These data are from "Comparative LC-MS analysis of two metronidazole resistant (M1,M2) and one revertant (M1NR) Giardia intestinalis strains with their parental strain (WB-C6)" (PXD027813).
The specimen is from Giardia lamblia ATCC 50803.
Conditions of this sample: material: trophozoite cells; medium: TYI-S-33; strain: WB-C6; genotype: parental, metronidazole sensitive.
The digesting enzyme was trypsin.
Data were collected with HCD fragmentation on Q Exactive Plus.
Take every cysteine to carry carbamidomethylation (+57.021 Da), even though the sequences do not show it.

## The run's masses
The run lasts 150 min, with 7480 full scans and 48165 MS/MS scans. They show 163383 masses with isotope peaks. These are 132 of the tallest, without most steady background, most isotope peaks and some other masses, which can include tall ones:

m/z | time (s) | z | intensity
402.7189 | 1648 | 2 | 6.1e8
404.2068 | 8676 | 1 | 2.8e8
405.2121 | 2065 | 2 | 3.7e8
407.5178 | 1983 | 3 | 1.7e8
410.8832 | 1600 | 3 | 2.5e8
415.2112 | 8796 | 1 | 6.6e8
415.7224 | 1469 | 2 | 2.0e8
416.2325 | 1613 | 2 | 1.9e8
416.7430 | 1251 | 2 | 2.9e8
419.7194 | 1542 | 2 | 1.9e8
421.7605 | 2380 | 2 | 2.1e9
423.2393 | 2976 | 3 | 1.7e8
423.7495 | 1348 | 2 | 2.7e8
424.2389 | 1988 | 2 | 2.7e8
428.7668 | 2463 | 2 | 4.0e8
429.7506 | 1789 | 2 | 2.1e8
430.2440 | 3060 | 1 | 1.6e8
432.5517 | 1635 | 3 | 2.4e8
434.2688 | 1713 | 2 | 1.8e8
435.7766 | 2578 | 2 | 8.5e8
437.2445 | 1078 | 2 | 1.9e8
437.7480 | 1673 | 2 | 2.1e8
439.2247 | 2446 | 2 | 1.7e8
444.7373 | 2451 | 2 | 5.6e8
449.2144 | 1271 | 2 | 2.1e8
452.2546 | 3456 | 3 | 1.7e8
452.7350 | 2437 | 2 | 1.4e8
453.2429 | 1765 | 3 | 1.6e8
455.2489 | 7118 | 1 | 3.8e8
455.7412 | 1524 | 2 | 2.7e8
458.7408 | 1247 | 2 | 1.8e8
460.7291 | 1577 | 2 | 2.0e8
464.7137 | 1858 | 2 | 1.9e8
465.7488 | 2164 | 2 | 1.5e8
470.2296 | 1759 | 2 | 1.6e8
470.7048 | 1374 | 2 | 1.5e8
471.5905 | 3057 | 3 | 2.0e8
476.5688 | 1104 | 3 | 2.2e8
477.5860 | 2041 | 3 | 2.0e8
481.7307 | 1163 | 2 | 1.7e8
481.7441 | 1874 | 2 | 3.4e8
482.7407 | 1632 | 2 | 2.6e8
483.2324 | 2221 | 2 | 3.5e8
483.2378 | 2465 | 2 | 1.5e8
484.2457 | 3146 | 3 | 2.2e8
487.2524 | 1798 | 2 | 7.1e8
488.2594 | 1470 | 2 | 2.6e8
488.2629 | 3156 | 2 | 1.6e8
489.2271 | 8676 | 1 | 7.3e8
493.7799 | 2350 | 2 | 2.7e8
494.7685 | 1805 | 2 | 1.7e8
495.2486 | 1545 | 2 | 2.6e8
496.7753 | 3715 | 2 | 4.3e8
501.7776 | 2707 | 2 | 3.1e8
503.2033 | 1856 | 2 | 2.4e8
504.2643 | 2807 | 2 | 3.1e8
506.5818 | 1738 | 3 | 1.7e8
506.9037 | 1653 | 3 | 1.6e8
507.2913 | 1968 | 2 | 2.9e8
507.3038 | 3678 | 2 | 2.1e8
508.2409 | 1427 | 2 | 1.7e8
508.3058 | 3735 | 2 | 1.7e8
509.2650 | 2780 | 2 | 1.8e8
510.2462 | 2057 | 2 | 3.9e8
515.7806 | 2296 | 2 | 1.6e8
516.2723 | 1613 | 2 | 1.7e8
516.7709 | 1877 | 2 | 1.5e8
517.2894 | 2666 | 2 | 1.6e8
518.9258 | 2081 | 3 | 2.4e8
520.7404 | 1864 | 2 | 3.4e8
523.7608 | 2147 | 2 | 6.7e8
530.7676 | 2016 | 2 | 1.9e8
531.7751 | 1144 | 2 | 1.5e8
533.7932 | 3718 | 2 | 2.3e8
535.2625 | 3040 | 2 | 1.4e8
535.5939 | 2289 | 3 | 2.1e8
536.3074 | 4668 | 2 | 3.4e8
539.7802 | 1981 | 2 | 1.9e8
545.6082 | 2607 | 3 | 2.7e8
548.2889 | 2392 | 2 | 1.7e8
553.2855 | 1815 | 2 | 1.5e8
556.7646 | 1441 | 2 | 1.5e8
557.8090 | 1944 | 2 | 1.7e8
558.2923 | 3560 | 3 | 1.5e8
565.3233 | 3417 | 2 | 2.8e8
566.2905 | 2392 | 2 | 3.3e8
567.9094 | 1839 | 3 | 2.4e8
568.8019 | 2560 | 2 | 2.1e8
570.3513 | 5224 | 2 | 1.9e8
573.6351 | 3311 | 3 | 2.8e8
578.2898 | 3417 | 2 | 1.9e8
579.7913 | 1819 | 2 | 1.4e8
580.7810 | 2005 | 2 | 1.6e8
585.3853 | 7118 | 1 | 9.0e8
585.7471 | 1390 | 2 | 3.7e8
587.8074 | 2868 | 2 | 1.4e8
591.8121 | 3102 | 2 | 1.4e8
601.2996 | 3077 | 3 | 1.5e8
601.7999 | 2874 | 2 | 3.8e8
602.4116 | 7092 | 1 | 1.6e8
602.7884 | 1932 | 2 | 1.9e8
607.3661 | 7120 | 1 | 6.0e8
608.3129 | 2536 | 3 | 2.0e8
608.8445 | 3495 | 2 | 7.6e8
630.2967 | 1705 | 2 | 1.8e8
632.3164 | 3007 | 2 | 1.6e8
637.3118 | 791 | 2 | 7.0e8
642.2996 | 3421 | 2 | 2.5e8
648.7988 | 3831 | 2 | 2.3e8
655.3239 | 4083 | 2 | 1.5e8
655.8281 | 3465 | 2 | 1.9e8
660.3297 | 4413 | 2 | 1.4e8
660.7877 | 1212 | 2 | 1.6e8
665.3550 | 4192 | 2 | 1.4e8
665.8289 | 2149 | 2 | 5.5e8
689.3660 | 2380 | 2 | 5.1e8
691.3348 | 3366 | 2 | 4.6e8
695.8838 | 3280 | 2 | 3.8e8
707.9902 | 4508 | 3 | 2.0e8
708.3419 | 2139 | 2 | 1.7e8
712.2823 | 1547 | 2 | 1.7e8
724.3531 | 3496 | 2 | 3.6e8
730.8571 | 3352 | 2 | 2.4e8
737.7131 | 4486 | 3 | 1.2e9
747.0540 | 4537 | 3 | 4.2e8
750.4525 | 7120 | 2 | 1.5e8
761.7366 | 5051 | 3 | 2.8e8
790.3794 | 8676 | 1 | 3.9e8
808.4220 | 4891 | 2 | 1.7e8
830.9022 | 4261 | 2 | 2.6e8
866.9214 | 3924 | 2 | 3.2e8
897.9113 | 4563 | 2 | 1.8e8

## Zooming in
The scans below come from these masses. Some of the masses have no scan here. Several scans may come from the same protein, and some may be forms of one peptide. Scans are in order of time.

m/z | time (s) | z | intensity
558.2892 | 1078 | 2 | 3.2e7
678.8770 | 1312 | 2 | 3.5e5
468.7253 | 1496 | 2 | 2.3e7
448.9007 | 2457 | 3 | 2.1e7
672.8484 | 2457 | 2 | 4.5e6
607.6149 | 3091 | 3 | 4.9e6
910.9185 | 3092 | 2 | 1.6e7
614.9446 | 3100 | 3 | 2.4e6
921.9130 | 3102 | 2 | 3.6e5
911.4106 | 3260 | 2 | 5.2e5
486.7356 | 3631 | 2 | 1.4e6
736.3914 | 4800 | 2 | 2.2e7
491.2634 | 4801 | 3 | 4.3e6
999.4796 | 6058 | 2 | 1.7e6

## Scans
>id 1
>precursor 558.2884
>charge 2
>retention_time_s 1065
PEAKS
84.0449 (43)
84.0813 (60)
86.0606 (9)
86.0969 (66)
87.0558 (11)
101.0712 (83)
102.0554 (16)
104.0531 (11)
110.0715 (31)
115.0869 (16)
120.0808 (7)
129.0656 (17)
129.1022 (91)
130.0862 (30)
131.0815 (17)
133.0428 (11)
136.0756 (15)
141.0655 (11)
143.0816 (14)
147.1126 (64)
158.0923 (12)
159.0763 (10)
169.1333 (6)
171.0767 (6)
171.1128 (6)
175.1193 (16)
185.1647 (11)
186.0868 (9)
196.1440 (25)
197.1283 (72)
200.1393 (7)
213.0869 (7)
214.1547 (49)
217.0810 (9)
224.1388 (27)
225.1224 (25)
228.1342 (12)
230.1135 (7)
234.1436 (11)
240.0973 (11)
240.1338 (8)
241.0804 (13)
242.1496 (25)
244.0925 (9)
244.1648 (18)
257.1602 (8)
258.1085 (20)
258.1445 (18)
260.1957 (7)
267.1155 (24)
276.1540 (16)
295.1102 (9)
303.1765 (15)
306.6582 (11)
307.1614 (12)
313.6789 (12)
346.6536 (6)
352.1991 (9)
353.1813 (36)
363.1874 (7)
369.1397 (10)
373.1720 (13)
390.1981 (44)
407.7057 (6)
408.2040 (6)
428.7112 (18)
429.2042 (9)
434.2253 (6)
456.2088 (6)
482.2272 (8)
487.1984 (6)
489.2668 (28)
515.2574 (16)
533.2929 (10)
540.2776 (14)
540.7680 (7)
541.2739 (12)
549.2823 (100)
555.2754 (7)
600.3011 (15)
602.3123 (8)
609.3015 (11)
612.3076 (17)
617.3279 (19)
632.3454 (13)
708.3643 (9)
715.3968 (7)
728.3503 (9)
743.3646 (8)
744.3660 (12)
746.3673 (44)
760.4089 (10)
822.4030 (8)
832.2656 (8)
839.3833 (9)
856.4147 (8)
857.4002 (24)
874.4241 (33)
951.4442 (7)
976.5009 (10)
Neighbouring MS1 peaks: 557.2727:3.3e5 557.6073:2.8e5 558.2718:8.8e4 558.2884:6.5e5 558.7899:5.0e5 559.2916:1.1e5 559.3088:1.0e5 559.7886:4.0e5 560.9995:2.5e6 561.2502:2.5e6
Peak assignments:
| m/z | ion |
|---|---|
| 147.1126 | y1 +K |
| 276.1540 | y2 +E |
| 390.1981 | y3 +N |
| 489.2668 | y4 +V |
| 617.3279 | y5 +Q |
| 746.3673 | y6 +E |
| 874.4241 | y7 +Q |
| 242.1496 | b2 +QL |
| 129.1022 | y1-H2O |
| 130.0862 | y1-NH3 |
| 258.1445 | y2-H2O |
| 373.1720 | y3-NH3 |
| 600.3011 | y5-NH3 |
| 728.3503 | y6-H2O |
| 856.4147 | y7-H2O |
| 857.4002 | y7-NH3 |
| 428.7112 | y7-H2O^2 |
| 429.2042 | y7-NH3^2 |
| 224.1388 | b2-H2O |
| 225.1224 | b2-NH3 |
| 352.1991 | b3-H2O |
| 353.1813 | b3-NH3 |
| 482.2272 | b4-NH3 |
| 609.3015 | b5-H2O |
| 708.3643 | b6-H2O |
| 822.4030 | b7-H2O |
| 951.4442 | b8-H2O |
| 101.0712 | a1 |
| 214.1547 | a2 |
| 549.2823 | prec-H2O^2 |
| 200.1393 | internal QV-CO |
| 228.1342 | internal QV |
| 230.1135 | internal QE-CO |
| 240.0973 | internal QE-H2O |
| 244.0925 | internal NE |
| 258.1085 | internal QE |
| 84.0449 | immonium E-H2O |
| 84.0813 | immonium K-NH3 |
| 86.0969 | immonium L/I |
| 87.0558 | immonium N |
| 102.0554 | immonium E |
Candidates:
1. QLQEQVNEK (firm)

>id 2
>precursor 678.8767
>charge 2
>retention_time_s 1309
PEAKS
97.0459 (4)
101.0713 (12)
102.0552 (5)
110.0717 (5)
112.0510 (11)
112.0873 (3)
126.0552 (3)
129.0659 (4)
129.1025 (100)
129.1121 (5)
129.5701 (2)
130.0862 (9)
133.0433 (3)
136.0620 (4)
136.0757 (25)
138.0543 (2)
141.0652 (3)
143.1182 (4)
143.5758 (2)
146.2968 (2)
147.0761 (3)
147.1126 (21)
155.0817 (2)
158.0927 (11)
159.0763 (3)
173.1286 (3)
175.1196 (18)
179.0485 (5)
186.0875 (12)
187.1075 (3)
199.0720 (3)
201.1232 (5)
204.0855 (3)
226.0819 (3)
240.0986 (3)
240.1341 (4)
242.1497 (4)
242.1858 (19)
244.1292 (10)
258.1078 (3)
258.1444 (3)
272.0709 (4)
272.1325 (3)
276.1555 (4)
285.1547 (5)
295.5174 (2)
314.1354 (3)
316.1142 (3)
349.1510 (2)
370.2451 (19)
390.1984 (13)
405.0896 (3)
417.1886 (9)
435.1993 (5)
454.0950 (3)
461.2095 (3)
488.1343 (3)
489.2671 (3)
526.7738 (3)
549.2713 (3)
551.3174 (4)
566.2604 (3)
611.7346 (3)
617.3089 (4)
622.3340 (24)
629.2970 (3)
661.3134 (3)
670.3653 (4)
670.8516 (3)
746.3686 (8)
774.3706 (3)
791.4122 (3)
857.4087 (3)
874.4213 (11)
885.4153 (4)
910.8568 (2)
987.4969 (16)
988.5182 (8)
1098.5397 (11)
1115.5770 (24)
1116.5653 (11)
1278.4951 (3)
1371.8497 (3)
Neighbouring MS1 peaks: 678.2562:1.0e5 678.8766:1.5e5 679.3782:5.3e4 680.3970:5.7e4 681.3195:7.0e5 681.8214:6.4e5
Against scan 1, this peptide measures about 241.18 Da heavier. Shared peaks include that scan's y1, y2, y3, y4, y6 and y7.
Peak assignments:
| m/z | ion |
|---|---|
| 147.1126 | y1 +K |
| 276.1555 | y2 +E |
| 390.1984 | y3 +N |
| 489.2671 | y4 +V |
| 746.3686 | y6 +EQ |
| 874.4213 | y7 +Q |
| 1115.5770 | y9 +QL |
| 622.3340 | y10^2 +K |
| 242.1858 | b2 +IK |
| 370.2451 | b3 +Q |
| 129.1025 | y1-H2O |
| 130.0862 | y1-NH3 |
| 258.1444 | y2-H2O |
| 857.4087 | y7-NH3 |
| 1098.5397 | y9-NH3 |
| 670.3653 | prec-NH3^2 |
| 101.0713 | immonium Q |
| 102.0552 | immonium E |
Candidates:
1. IKQLQEQVNEK (firm)

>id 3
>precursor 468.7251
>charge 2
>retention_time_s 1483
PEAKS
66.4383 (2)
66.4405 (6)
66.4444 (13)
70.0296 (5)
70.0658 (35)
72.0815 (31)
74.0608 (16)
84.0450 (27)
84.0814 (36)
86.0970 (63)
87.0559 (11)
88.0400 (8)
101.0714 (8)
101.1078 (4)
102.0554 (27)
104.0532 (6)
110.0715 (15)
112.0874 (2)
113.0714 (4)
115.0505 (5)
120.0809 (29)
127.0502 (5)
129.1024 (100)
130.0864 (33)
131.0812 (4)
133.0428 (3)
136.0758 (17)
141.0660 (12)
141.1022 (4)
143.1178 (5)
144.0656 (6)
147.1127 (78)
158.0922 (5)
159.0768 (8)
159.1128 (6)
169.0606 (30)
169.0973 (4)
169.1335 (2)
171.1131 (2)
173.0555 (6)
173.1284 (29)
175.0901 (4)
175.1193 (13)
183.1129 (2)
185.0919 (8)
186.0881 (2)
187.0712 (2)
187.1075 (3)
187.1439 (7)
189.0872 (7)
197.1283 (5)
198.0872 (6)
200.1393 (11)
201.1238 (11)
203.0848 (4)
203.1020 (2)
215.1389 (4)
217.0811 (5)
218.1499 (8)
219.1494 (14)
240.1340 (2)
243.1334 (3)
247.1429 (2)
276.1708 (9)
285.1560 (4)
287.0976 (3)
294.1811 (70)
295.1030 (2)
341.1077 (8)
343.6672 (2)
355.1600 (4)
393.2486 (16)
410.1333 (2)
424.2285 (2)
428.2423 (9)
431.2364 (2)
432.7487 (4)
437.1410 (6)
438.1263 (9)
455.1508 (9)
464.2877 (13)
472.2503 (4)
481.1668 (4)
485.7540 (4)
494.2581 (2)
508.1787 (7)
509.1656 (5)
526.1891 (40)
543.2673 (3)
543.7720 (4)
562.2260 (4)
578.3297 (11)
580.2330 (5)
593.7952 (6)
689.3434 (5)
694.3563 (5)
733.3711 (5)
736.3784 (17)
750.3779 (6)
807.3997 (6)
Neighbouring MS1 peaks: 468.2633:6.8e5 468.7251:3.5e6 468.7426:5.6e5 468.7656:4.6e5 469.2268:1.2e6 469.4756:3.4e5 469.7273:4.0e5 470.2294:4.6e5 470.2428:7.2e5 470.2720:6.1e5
Peak assignments:
| m/z | ion |
|---|---|
| 147.1127 | y1 +K |
| 294.1811 | y2 +F |
| 393.2486 | y3 +V |
| 464.2877 | y4 +A |
| 578.3297 | y5 +N |
| 750.3779 | y7 +GD |
| 807.3997 | y8 +G |
| 187.0712 | b2 +EG |
| 129.1024 | y1-H2O |
| 130.0864 | y1-NH3 |
| 276.1708 | y2-H2O |
| 169.0606 | b2-H2O |
| 341.1077 | b4-H2O |
| 455.1508 | b5-H2O |
| 526.1891 | b6-H2O |
| 102.0554 | a1 |
| 159.0768 | a2 |
| 285.1560 | internal NAV |
| 287.0976 | internal GDN |
| 72.0815 | immonium V |
| 84.0450 | immonium E-H2O |
| 84.0814 | immonium K-NH3 |
| 87.0559 | immonium N |
| 88.0400 | immonium D |
| 101.1078 | immonium K |
| 120.0809 | immonium F |
Candidates:
1. EGGDNAVFK (firm)

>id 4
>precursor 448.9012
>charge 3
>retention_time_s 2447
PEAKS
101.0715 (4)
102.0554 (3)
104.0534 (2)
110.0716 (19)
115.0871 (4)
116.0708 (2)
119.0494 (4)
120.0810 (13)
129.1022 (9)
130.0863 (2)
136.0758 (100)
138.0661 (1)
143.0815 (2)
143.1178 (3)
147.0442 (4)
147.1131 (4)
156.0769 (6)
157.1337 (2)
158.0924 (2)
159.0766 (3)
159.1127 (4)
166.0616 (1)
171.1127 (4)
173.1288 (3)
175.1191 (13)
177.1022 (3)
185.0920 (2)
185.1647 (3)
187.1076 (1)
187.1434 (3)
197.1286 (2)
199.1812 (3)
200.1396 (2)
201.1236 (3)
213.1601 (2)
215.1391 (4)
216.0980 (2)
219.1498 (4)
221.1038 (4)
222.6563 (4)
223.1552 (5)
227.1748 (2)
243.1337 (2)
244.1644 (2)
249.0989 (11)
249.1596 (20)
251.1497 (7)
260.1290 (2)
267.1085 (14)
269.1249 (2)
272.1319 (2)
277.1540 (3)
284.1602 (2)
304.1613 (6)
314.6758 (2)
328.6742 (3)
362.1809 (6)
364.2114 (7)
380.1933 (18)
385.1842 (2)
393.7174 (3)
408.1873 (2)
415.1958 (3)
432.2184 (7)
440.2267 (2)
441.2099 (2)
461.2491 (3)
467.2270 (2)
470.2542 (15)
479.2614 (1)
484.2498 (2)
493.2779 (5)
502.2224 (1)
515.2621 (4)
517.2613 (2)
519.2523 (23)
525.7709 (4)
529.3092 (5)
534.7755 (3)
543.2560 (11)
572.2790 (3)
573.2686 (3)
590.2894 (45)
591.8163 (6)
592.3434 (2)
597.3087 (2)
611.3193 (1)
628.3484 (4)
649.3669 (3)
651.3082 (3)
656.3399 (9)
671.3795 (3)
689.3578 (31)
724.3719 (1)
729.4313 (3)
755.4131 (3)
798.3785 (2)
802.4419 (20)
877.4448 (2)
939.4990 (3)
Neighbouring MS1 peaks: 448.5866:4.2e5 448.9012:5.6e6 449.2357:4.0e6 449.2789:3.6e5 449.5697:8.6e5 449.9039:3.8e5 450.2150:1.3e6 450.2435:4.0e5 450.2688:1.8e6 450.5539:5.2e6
Peak assignments:
| m/z | ion |
|---|---|
| 175.1191 | y1 +R |
| 304.1613 | y2 +E |
| 432.2184 | y3 +Q |
| 519.2523 | y4 +S |
| 260.1290 | y4^2 |
| 590.2894 | y5 +A |
| 689.3578 | y6 +V |
| 802.4419 | y7 +L |
| 939.4990 | y8 +H |
| 470.2542 | y8^2 |
| 534.7755 | y9^2 +E |
| 277.1540 | b2 +YL |
| 543.2560 | b4 +EH |
| 272.1319 | b4^2 |
| 656.3399 | b5 +L |
| 328.6742 | b5^2 |
| 755.4131 | b6 +V |
| 158.0924 | y1-NH3 |
| 415.1958 | y3-NH3 |
| 502.2224 | y4-NH3 |
| 572.2790 | y5-H2O |
| 573.2686 | y5-NH3 |
| 461.2491 | y8-H2O^2 |
| 525.7709 | y9-H2O^2 |
| 249.1596 | a2 |
| 515.2621 | a4 |
| 628.3484 | a5 |
| 143.1178 | internal VA-CO |
| 159.0766 | internal AS |
| 171.1127 | internal VA |
| 185.1647 | internal LV-CO |
| 213.1601 | internal LV |
| 215.1391 | internal LE-CO |
| 216.0980 | internal SQ |
| 223.1552 | internal HL-CO |
| 243.1337 | internal LE |
| 249.0989 | internal EH-H2O |
| 251.1497 | internal HL |
| 267.1085 | internal EH |
| 362.1809 | internal LEH-H2O |
| 380.1933 | internal LEH |
| 479.2614 | internal EHLV |
| 493.2779 | internal LEHL |
| 101.0715 | immonium Q |
| 102.0554 | immonium E |
| 110.0716 | immonium H |
| 136.0758 | immonium Y |
Candidates:
1. YLEHLVASQER (firm)

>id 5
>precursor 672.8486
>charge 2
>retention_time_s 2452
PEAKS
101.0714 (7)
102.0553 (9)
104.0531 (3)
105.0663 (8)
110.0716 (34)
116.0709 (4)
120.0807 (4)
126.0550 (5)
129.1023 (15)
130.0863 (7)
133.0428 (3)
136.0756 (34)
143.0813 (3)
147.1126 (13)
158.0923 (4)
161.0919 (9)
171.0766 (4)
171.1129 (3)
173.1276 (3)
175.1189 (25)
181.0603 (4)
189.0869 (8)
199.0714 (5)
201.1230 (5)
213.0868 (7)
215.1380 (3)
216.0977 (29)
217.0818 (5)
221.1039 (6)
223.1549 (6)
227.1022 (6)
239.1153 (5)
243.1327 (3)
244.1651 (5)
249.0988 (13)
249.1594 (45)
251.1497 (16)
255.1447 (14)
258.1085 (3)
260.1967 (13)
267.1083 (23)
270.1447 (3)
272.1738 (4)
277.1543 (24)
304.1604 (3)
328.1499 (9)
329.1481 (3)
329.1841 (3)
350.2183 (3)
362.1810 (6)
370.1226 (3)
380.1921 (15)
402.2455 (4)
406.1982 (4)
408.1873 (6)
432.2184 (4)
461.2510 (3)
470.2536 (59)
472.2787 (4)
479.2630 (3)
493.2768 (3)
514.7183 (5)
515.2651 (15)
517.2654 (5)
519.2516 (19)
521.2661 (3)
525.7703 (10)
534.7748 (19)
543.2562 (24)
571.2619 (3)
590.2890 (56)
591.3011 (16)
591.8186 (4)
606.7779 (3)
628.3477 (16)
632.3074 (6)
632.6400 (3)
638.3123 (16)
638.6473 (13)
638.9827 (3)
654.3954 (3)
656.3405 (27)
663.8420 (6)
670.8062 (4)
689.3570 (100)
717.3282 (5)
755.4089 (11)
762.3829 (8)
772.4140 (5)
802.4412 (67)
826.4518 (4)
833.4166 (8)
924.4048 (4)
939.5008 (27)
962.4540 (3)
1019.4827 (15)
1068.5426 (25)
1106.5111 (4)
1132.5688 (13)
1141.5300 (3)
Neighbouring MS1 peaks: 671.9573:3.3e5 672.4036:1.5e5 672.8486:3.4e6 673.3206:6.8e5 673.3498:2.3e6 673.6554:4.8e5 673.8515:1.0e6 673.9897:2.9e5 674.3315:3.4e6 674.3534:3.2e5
Same neutral mass as scan 4, in a different charge state and at about the same time. Shared peaks include scan 4's y3, y4, y5, y6, y7, y8, y8^2 and y9^2.
Peak assignments:
| m/z | ion |
|---|---|
| 175.1189 | y1 +R |
| 304.1604 | y2 +E |
| 432.2184 | y3 +Q |
| 519.2516 | y4 +S |
| 590.2890 | y5 +A |
| 689.3570 | y6 +V |
| 802.4412 | y7 +L |
| 939.5008 | y8 +H |
| 470.2536 | y8^2 |
| 1068.5426 | y9 +E |
| 534.7748 | y9^2 |
| 277.1543 | b2 +YL |
| 406.1982 | b3 +E |
| 543.2562 | b4 +H |
| 656.3405 | b5 +L |
| 755.4089 | b6 +V |
| 826.4518 | b7 +A |
| 521.2661 | b9^2 +SQ |
| 158.0923 | y1-NH3 |
| 461.2510 | y8-H2O^2 |
| 525.7703 | y9-H2O^2 |
| 249.1594 | a2 |
| 628.3477 | a5 |
| 663.8420 | prec-H2O^2 |
| 171.1129 | internal VA |
| 215.1380 | internal LE-CO |
| 216.0977 | internal SQ |
| 223.1549 | internal HL-CO |
| 239.1153 | internal EH-CO |
| 243.1327 | internal LE |
| 249.0988 | internal EH-H2O |
| 251.1497 | internal HL |
| 258.1085 | internal QE |
| 267.1083 | internal EH |
| 350.2183 | internal HLV |
| 362.1810 | internal LEH-H2O |
| 380.1921 | internal LEH |
| 479.2630 | internal EHLV |
| 493.2768 | internal LEHL |
| 101.0714 | immonium Q |
| 102.0553 | immonium E |
| 110.0716 | immonium H |
| 136.0756 | immonium Y |
Candidates:
1. YLEHLVASQER (firm)

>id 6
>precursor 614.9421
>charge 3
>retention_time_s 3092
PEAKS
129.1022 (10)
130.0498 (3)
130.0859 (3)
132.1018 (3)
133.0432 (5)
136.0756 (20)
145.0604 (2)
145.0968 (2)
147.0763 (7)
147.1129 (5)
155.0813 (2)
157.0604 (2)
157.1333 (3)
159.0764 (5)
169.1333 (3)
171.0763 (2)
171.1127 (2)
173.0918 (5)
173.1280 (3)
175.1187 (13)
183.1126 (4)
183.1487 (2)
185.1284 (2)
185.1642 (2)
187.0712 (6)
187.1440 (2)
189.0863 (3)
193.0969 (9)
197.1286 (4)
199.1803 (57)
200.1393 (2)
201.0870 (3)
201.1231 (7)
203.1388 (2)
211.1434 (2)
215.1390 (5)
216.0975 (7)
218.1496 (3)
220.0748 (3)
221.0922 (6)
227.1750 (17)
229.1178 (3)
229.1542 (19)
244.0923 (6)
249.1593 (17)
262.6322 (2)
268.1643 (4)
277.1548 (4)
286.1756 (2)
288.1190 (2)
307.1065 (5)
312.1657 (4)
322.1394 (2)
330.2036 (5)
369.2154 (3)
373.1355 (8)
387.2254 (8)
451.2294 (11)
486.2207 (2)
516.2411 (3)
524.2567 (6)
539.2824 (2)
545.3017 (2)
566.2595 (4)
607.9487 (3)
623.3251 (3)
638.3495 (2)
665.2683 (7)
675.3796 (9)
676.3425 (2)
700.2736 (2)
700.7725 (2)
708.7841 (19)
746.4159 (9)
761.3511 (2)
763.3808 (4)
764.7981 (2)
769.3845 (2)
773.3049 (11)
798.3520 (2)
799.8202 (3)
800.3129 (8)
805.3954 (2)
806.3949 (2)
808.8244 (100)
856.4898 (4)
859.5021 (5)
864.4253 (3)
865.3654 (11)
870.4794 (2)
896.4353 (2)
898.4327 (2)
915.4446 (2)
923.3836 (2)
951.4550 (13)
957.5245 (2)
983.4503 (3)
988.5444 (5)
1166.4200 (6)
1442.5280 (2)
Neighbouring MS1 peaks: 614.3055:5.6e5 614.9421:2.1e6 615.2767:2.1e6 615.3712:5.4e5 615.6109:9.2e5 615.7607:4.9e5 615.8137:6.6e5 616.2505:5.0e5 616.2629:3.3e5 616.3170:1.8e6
Peak assignments:
| m/z | ion |
|---|---|
| 175.1187 | y1 +R |
| 451.2294 | y3 +FE |
| 566.2595 | y4 +D |
| 923.3836 | y7 +NNE |
| 665.2683 | y11^2 |
| 708.7841 | y12^2 +S |
| 773.3049 | y13^2 +E |
| 808.8244 | y14^2 +A |
| 865.3654 | y15^2 +I |
| 227.1750 | b2 +LI |
| 700.2736 | y12-NH3^2 |
| 764.7981 | y13-NH3^2 |
| 799.8202 | y14-H2O^2 |
| 800.3129 | y14-NH3^2 |
| 199.1803 | a2 |
| 157.1333 | internal IA-CO |
| 159.0764 | internal AS |
| 173.0918 | internal AE-CO |
| 185.1284 | internal IA |
| 201.0870 | internal AE |
| 216.0975 | internal NE-CO |
| 244.0923 | internal NE |
| 288.1190 | internal AES |
| 700.7725 | y12-NH3^2 13C |
Candidates:
1. LIAESPASENNEDFER plus a sodium ion in place of a proton (+21.982 Da), site not determined (good)

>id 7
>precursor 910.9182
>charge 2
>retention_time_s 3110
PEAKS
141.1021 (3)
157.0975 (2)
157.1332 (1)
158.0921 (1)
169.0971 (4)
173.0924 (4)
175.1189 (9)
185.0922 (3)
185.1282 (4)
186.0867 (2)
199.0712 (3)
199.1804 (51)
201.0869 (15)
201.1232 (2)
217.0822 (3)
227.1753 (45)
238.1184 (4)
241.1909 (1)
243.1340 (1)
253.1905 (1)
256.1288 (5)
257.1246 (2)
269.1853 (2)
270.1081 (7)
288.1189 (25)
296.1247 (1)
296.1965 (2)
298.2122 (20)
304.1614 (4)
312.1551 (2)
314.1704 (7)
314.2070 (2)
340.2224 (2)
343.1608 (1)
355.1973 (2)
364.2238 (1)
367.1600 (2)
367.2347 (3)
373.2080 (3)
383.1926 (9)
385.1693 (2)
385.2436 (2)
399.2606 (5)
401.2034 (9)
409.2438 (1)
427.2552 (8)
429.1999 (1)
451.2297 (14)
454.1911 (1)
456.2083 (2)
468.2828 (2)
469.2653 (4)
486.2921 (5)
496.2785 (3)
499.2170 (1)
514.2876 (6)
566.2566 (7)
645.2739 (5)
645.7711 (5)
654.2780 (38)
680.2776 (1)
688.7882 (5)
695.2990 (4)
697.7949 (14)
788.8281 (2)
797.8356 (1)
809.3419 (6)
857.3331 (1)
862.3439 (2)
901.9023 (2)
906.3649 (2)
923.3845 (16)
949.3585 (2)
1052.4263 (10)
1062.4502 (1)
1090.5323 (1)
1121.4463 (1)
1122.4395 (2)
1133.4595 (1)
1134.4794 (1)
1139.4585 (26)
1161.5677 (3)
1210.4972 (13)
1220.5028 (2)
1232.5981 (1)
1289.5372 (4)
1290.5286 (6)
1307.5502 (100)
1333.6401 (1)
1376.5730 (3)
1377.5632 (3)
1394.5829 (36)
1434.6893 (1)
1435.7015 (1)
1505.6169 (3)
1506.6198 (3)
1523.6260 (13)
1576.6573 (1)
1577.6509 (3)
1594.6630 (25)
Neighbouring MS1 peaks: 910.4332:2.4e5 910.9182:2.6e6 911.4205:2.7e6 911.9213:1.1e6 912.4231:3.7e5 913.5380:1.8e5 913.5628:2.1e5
Relative to scan 6, the neutral mass is about 21.98 Da lighter. Recurring here: scan 6's b2, y1, y3, y4 and y7. Shifted by that mass, divided by the ion's charge: scan 6's y11^2 to 654.2780, y12^2 to 697.7949, y14^2 to 797.8356.
Peak assignments:
| m/z | ion |
|---|---|
| 175.1189 | y1 +R |
| 304.1614 | y2 +E |
| 451.2297 | y3 +F |
| 566.2566 | y4 +D |
| 695.2990 | y5 +E |
| 809.3419 | y6 +N |
| 923.3845 | y7 +N |
| 1052.4263 | y8 +E |
| 1139.4585 | y9 +S |
| 1210.4972 | y10 +A |
| 1307.5502 | y11 +P |
| 654.2780 | y11^2 |
| 1394.5829 | y12 +S |
| 697.7949 | y12^2 |
| 1523.6260 | y13 +E |
| 1594.6630 | y14 +A |
| 797.8356 | y14^2 |
| 227.1753 | b2 +LI |
| 298.2122 | b3 +A |
| 427.2552 | b4 +E |
| 514.2876 | b5 +S |
| 158.0921 | y1-NH3 |
| 906.3649 | y7-NH3 |
| 1121.4463 | y9-H2O |
| 1122.4395 | y9-NH3 |
| 1289.5372 | y11-H2O |
| 1290.5286 | y11-NH3 |
| 645.2739 | y11-H2O^2 |
| 645.7711 | y11-NH3^2 |
| 1376.5730 | y12-H2O |
| 1377.5632 | y12-NH3 |
| 688.7882 | y12-H2O^2 |
| 1505.6169 | y13-H2O |
| 1576.6573 | y14-H2O |
| 788.8281 | y14-H2O^2 |
| 409.2438 | b4-H2O |
| 496.2785 | b5-H2O |
| 199.1804 | a2 |
| 399.2606 | a4 |
| 486.2921 | a5 |
| 141.1021 | internal PA-CO |
| 157.0975 | internal SP-CO |
| 157.1332 | internal IA-CO |
| 169.0971 | internal PA |
| 173.0924 | internal AE-CO |
| 185.0922 | internal SP |
| 185.1282 | internal IA |
| 199.0712 | internal ES-H2O |
| 201.0869 | internal AE |
| 217.0822 | internal ES |
| 238.1184 | internal SPA-H2O |
| 256.1288 | internal SPA |
| 270.1081 | internal AES-H2O |
| 288.1189 | internal AES |
| 314.1704 | internal IAE |
| 343.1608 | internal SPAS |
| 385.1693 | internal AESP |
| 401.2034 | internal IAES |
| 499.2170 | internal PASEN |
| 1506.6198 | y13-H2O 13C |
Candidates:
1. LIAESPASENNEDFER (firm)

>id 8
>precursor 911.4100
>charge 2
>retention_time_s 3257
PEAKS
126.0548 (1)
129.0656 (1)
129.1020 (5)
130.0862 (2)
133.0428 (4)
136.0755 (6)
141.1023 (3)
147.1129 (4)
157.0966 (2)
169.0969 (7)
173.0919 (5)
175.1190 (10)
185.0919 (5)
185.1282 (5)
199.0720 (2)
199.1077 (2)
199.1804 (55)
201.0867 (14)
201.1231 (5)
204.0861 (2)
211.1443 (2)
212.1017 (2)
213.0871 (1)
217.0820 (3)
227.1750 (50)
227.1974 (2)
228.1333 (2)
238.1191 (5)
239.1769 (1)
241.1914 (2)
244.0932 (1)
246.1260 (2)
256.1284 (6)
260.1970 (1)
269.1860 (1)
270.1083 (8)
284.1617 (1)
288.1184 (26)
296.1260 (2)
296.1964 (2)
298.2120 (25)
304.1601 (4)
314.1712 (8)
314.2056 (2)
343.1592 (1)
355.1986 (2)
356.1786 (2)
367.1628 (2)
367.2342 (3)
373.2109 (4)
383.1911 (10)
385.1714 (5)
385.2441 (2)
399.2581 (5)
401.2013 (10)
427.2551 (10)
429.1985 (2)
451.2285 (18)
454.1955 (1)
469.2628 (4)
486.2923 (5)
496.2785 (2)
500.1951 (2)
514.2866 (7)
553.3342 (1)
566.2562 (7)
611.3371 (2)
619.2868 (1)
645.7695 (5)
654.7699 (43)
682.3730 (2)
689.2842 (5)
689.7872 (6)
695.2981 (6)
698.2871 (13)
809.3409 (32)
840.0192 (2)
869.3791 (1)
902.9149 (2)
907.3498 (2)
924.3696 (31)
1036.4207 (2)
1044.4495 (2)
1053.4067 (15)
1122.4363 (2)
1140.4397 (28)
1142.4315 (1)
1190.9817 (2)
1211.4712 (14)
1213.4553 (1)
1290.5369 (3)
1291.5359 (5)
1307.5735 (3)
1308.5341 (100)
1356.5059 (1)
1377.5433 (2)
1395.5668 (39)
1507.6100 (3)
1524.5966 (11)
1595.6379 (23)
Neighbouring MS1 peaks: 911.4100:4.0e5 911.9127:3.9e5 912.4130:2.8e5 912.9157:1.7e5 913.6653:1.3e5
Compared with scan 7, this peptide measures about 0.98 Da heavier. Recurring here: scan 7's b4, b5, y1, y2, y3, y4, y5 and y6. Shifted by that mass: scan 7's y7 to 924.3696, y8 to 1053.4067, y9 to 1140.4397, y10 to 1211.4712, y11 to 1308.5341.
Peak assignments:
| m/z | ion |
|---|---|
| 175.1190 | y1 +R |
| 304.1601 | y2 +E |
| 451.2285 | y3 +F |
| 566.2562 | y4 +D |
| 695.2981 | y5 +E |
| 809.3409 | y6 +N |
| 924.3696 | y7 +N[Deamidated] |
| 1053.4067 | y8 +E |
| 1140.4397 | y9 +S |
| 1211.4712 | y10 +A |
| 1308.5341 | y11 +P |
| 654.7699 | y11^2 |
| 1395.5668 | y12 +S |
| 698.2871 | y12^2 |
| 1524.5966 | y13 +E |
| 1595.6379 | y14 +A |
| 227.1750 | b2 +LI |
| 298.2120 | b3 +A |
| 427.2551 | b4 +E |
| 514.2866 | b5 +S |
| 611.3371 | b6 +P |
| 682.3730 | b7 +A |
| 907.3498 | y7-NH3 |
| 1122.4363 | y9-H2O |
| 1290.5369 | y11-H2O |
| 645.7695 | y11-H2O^2 |
| 1377.5433 | y12-H2O |
| 689.2842 | y12-H2O^2 |
| 496.2785 | b5-H2O |
| 199.1804 | a2 |
| 399.2581 | a4 |
| 486.2923 | a5 |
| 141.1023 | internal PA-CO |
| 157.0966 | internal SP-CO |
| 169.0969 | internal PA |
| 173.0919 | internal AE-CO |
| 185.0919 | internal SP |
| 185.1282 | internal IA |
| 199.0720 | internal ES-H2O |
| 201.0867 | internal AE |
| 217.0820 | internal ES |
| 238.1191 | internal SPA-H2O |
| 244.0932 | internal NE |
| 256.1284 | internal SPA |
| 270.1083 | internal AES-H2O |
| 288.1184 | internal AES |
| 314.1712 | internal IAE |
| 343.1592 | internal SPAS |
| 385.1714 | internal AESP |
| 401.2013 | internal IAES |
| 500.1951 | internal PASEN[Deamidated] |
| 689.7872 | y12-H2O^2 13C |
Candidates:
1. LIAESPASEN[Deamidated]NEDFER (firm)

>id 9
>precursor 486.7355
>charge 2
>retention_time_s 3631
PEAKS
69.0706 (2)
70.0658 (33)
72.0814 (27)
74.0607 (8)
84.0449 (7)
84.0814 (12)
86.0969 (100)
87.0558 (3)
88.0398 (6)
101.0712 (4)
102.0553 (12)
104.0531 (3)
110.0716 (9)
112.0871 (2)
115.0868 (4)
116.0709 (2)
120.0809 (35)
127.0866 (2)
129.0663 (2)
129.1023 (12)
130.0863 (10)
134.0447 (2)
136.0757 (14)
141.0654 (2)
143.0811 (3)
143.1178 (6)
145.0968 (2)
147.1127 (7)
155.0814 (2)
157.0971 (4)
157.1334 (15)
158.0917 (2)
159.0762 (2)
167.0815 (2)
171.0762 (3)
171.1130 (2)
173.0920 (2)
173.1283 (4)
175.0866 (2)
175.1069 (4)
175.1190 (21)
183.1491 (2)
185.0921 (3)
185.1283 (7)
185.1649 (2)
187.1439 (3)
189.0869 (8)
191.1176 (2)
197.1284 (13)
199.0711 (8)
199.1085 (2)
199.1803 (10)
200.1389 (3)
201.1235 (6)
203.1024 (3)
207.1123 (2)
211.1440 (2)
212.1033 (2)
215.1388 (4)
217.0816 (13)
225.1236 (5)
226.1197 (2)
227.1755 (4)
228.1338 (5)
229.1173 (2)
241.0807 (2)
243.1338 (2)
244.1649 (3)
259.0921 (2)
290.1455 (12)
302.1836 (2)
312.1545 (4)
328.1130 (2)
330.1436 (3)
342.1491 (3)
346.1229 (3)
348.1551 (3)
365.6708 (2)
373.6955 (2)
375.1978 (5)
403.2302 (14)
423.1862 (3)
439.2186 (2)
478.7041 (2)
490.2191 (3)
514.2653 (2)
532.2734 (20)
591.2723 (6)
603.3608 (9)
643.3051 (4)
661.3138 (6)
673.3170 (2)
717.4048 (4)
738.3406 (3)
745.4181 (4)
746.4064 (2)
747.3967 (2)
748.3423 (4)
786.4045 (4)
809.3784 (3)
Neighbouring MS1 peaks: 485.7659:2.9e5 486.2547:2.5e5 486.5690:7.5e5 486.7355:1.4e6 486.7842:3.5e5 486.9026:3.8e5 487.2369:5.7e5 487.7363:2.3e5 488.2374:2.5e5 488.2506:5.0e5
Peak assignments:
| m/z | ion |
|---|---|
| 175.1190 | y1 +R |
| 290.1455 | y2 +D |
| 403.2302 | y3 +L |
| 532.2734 | y4 +E |
| 661.3138 | y5 +E |
| 748.3423 | y6 +S |
| 225.1236 | b2 +[Gln->pyro-Glu]-QL |
| 312.1545 | b3 +S |
| 158.0917 | y1-NH3 |
| 514.2653 | y4-H2O |
| 643.3051 | y5-H2O |
| 365.6708 | y6-H2O^2 |
| 207.1123 | b2-H2O |
| 423.1862 | b4-H2O |
| 84.0449 | a1 |
| 197.1284 | a2 |
| 328.1130 | internal SEE-H2O |
| 346.1229 | internal SEE |
| 86.0969 | immonium L/I |
| 88.0398 | immonium D |
| 101.0712 | immonium Q |
| 102.0553 | immonium E |
| 112.0871 | immonium R-NH3 |
Candidates:
1. [Gln->pyro-Glu]-QLSEELDR (good)

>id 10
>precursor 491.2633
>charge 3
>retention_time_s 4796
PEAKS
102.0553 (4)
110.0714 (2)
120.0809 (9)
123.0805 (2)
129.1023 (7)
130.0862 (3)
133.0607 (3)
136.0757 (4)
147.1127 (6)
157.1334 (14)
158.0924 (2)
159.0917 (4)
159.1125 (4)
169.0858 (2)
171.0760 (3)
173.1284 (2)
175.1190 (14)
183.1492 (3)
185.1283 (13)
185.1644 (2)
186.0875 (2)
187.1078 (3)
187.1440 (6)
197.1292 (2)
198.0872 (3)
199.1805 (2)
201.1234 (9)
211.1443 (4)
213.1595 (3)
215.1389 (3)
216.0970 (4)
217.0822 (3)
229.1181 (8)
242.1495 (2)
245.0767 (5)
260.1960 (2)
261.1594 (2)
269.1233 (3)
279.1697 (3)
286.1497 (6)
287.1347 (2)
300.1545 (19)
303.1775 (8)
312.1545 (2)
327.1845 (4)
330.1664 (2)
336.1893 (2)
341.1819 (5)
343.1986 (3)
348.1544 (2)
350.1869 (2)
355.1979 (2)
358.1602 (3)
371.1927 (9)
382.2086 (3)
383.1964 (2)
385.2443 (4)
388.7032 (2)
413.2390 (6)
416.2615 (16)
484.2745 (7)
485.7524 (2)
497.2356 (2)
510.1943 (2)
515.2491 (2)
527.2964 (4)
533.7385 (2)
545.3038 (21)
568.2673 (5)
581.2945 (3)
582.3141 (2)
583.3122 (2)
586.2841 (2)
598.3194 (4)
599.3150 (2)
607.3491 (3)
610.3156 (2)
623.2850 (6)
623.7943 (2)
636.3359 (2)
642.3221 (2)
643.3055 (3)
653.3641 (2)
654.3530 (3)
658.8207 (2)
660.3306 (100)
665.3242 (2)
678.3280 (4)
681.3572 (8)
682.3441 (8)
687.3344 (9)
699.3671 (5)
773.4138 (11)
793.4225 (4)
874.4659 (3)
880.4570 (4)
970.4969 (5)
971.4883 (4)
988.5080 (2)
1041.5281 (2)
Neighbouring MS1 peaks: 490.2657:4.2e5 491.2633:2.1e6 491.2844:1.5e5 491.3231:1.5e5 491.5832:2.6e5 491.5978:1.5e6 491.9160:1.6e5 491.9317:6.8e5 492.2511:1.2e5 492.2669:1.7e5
Peak assignments:
| m/z | ion |
|---|---|
| 175.1190 | y1 +R |
| 303.1775 | y2 +Q |
| 416.2615 | y3 +L |
| 545.3038 | y4 +E |
| 660.3306 | y5 +D |
| 773.4138 | y6 +I |
| 874.4659 | y7 +T |
| 988.5080 | y8 +N |
| 185.1283 | b2 +IA |
| 300.1545 | b3 +D |
| 413.2390 | b4 +L |
| 484.2745 | b5 +A |
| 598.3194 | b6 +N |
| 699.3671 | b7 +T |
| 158.0924 | y1-NH3 |
| 286.1497 | y2-NH3 |
| 527.2964 | y4-H2O |
| 642.3221 | y5-H2O |
| 643.3055 | y5-NH3 |
| 970.4969 | y8-H2O |
| 485.7524 | y8-H2O^2 |
| 1041.5281 | y9-H2O |
| 581.2945 | b6-NH3 |
| 681.3572 | b7-H2O |
| 682.3441 | b7-NH3 |
| 157.1334 | a2 |
| 385.2443 | a4 |
| 186.0875 | internal AN |
| 187.1440 | internal TI-CO |
| 197.1292 | internal TI-H2O |
| 198.0872 | internal NT-H2O |
| 201.1234 | internal DL-CO |
| 215.1389 | internal TI |
| 216.0970 | internal NT |
| 217.0822 | internal DE-CO |
| 229.1181 | internal DL |
| 242.1495 | internal LQ |
| 245.0767 | internal DE |
| 269.1233 | internal ANT-H2O |
| 287.1347 | internal ANT |
| 312.1545 | internal TID-H2O |
| 330.1664 | internal TID |
| 358.1602 | internal IDE |
| 371.1927 | internal ELQ |
| 102.0553 | immonium E |
Candidates:
1. IADLANTIDELQR (firm)

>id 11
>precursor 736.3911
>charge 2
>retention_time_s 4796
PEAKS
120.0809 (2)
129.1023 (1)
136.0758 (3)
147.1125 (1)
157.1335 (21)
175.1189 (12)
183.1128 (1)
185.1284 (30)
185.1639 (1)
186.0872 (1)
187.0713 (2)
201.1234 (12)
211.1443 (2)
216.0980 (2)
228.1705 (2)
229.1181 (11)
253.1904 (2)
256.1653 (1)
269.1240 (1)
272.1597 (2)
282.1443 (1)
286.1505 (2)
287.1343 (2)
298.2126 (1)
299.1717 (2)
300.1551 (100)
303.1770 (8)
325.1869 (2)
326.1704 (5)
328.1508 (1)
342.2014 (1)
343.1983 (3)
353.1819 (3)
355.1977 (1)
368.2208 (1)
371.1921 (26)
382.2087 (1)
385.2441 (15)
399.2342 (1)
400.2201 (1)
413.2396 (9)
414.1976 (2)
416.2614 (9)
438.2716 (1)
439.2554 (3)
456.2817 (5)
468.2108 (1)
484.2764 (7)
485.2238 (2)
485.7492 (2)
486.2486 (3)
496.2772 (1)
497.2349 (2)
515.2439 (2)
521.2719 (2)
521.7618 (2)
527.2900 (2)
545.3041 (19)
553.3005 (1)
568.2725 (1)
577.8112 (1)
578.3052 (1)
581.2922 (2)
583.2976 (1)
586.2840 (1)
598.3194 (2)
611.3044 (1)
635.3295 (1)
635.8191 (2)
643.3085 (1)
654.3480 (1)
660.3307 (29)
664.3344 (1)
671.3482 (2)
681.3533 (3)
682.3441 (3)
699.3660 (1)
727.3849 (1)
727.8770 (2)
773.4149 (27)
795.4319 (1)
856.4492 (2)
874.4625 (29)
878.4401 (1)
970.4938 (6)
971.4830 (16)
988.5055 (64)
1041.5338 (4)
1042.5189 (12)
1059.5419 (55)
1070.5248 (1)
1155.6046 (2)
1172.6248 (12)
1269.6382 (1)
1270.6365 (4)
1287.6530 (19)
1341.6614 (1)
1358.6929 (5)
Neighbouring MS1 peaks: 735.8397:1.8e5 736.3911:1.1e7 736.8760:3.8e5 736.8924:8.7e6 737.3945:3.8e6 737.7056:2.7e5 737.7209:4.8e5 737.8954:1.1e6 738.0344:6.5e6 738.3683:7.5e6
The same neutral mass as scan 10, at another charge and at about the same time. Shared peaks include scan 10's y1, y2, y3, y4, y5, y6, y7 and y8.
Peak assignments:
| m/z | ion |
|---|---|
| 175.1189 | y1 +R |
| 303.1770 | y2 +Q |
| 416.2614 | y3 +L |
| 545.3041 | y4 +E |
| 660.3307 | y5 +D |
| 773.4149 | y6 +I |
| 874.4625 | y7 +T |
| 988.5055 | y8 +N |
| 1059.5419 | y9 +A |
| 1172.6248 | y10 +L |
| 1287.6530 | y11 +D |
| 1358.6929 | y12 +A |
| 185.1284 | b2 +IA |
| 300.1551 | b3 +D |
| 413.2396 | b4 +L |
| 484.2764 | b5 +A |
| 598.3194 | b6 +N |
| 699.3660 | b7 +T |
| 286.1505 | y2-NH3 |
| 399.2342 | y3-NH3 |
| 527.2900 | y4-H2O |
| 643.3085 | y5-NH3 |
| 856.4492 | y7-H2O |
| 970.4938 | y8-H2O |
| 971.4830 | y8-NH3 |
| 485.7492 | y8-H2O^2 |
| 1041.5338 | y9-H2O |
| 1042.5189 | y9-NH3 |
| 521.2719 | y9-H2O^2 |
| 521.7618 | y9-NH3^2 |
| 1155.6046 | y10-NH3 |
| 577.8112 | y10-H2O^2 |
| 578.3052 | y10-NH3^2 |
| 1269.6382 | y11-H2O |
| 1270.6365 | y11-NH3 |
| 635.3295 | y11-H2O^2 |
| 635.8191 | y11-NH3^2 |
| 1341.6614 | y12-NH3 |
| 282.1443 | b3-H2O |
| 581.2922 | b6-NH3 |
| 681.3533 | b7-H2O |
| 682.3441 | b7-NH3 |
| 795.4319 | b8-NH3 |
| 157.1335 | a2 |
| 272.1597 | a3 |
| 385.2441 | a4 |
| 456.2817 | a5 |
| 727.3849 | prec-H2O^2 |
| 727.8770 | prec-NH3^2 |
| 186.0872 | internal AN |
| 187.0713 | internal AD |
| 201.1234 | internal DL-CO |
| 216.0980 | internal NT |
| 229.1181 | internal DL |
| 269.1240 | internal ANT-H2O |
| 287.1343 | internal ANT |
| 299.1717 | internal LAN |
| 353.1819 | internal ELQ-H2O |
| 371.1921 | internal ELQ |
| 400.2201 | internal LANT |
| 414.1976 | internal DLAN |
Candidates:
1. IADLANTIDELQR (firm)

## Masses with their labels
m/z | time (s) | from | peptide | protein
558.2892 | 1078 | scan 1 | QLQEQVNEK | Uncharacterized protein (A8BAF5)
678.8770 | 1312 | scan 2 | IKQLQEQVNEK | Uncharacterized protein (A8BAF5)
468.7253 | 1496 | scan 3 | EGGDNAVFK | Uncharacterized protein (A8BAF5)
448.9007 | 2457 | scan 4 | YLEHLVASQER | Uncharacterized protein (A8BAF5)
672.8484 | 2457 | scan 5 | YLEHLVASQER | Uncharacterized protein (A8BAF5)
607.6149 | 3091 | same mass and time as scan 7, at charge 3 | LIAESPASENNEDFER | Uncharacterized protein (A8BAF5)
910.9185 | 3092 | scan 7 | LIAESPASENNEDFER | Uncharacterized protein (A8BAF5)
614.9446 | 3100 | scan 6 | LIAESPASENNEDFER with a sodium ion in place of a proton (+21.982 Da) (unlocalised) | Uncharacterized protein (A8BAF5)
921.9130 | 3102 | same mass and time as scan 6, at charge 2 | LIAESPASENNEDFER and a sodium ion in place of a proton (+21.982 Da), position not fixed by the fragments | Uncharacterized protein (A8BAF5)
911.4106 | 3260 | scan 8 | LIAESPASEN[Deamidated]NEDFER | Uncharacterized protein (A8BAF5)
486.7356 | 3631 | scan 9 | [Gln->pyro-Glu]-QLSEELDR | Uncharacterized protein (A8BAF5)
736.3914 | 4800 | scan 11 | IADLANTIDELQR | Uncharacterized protein (A8BAF5)
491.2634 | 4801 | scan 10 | IADLANTIDELQR | Uncharacterized protein (A8BAF5)
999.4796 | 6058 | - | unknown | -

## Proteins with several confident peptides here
- Scans 1, 2, 3, 4, 5, 6, 7, 8, 9, 10 and 11: 7 peptides of Uncharacterized protein (GL50803_0017249, A8BAF5). These scans cover residues 324-336, 341-349, 375-390, 429-436, 449-459 and 473-483 of its 1675 residues.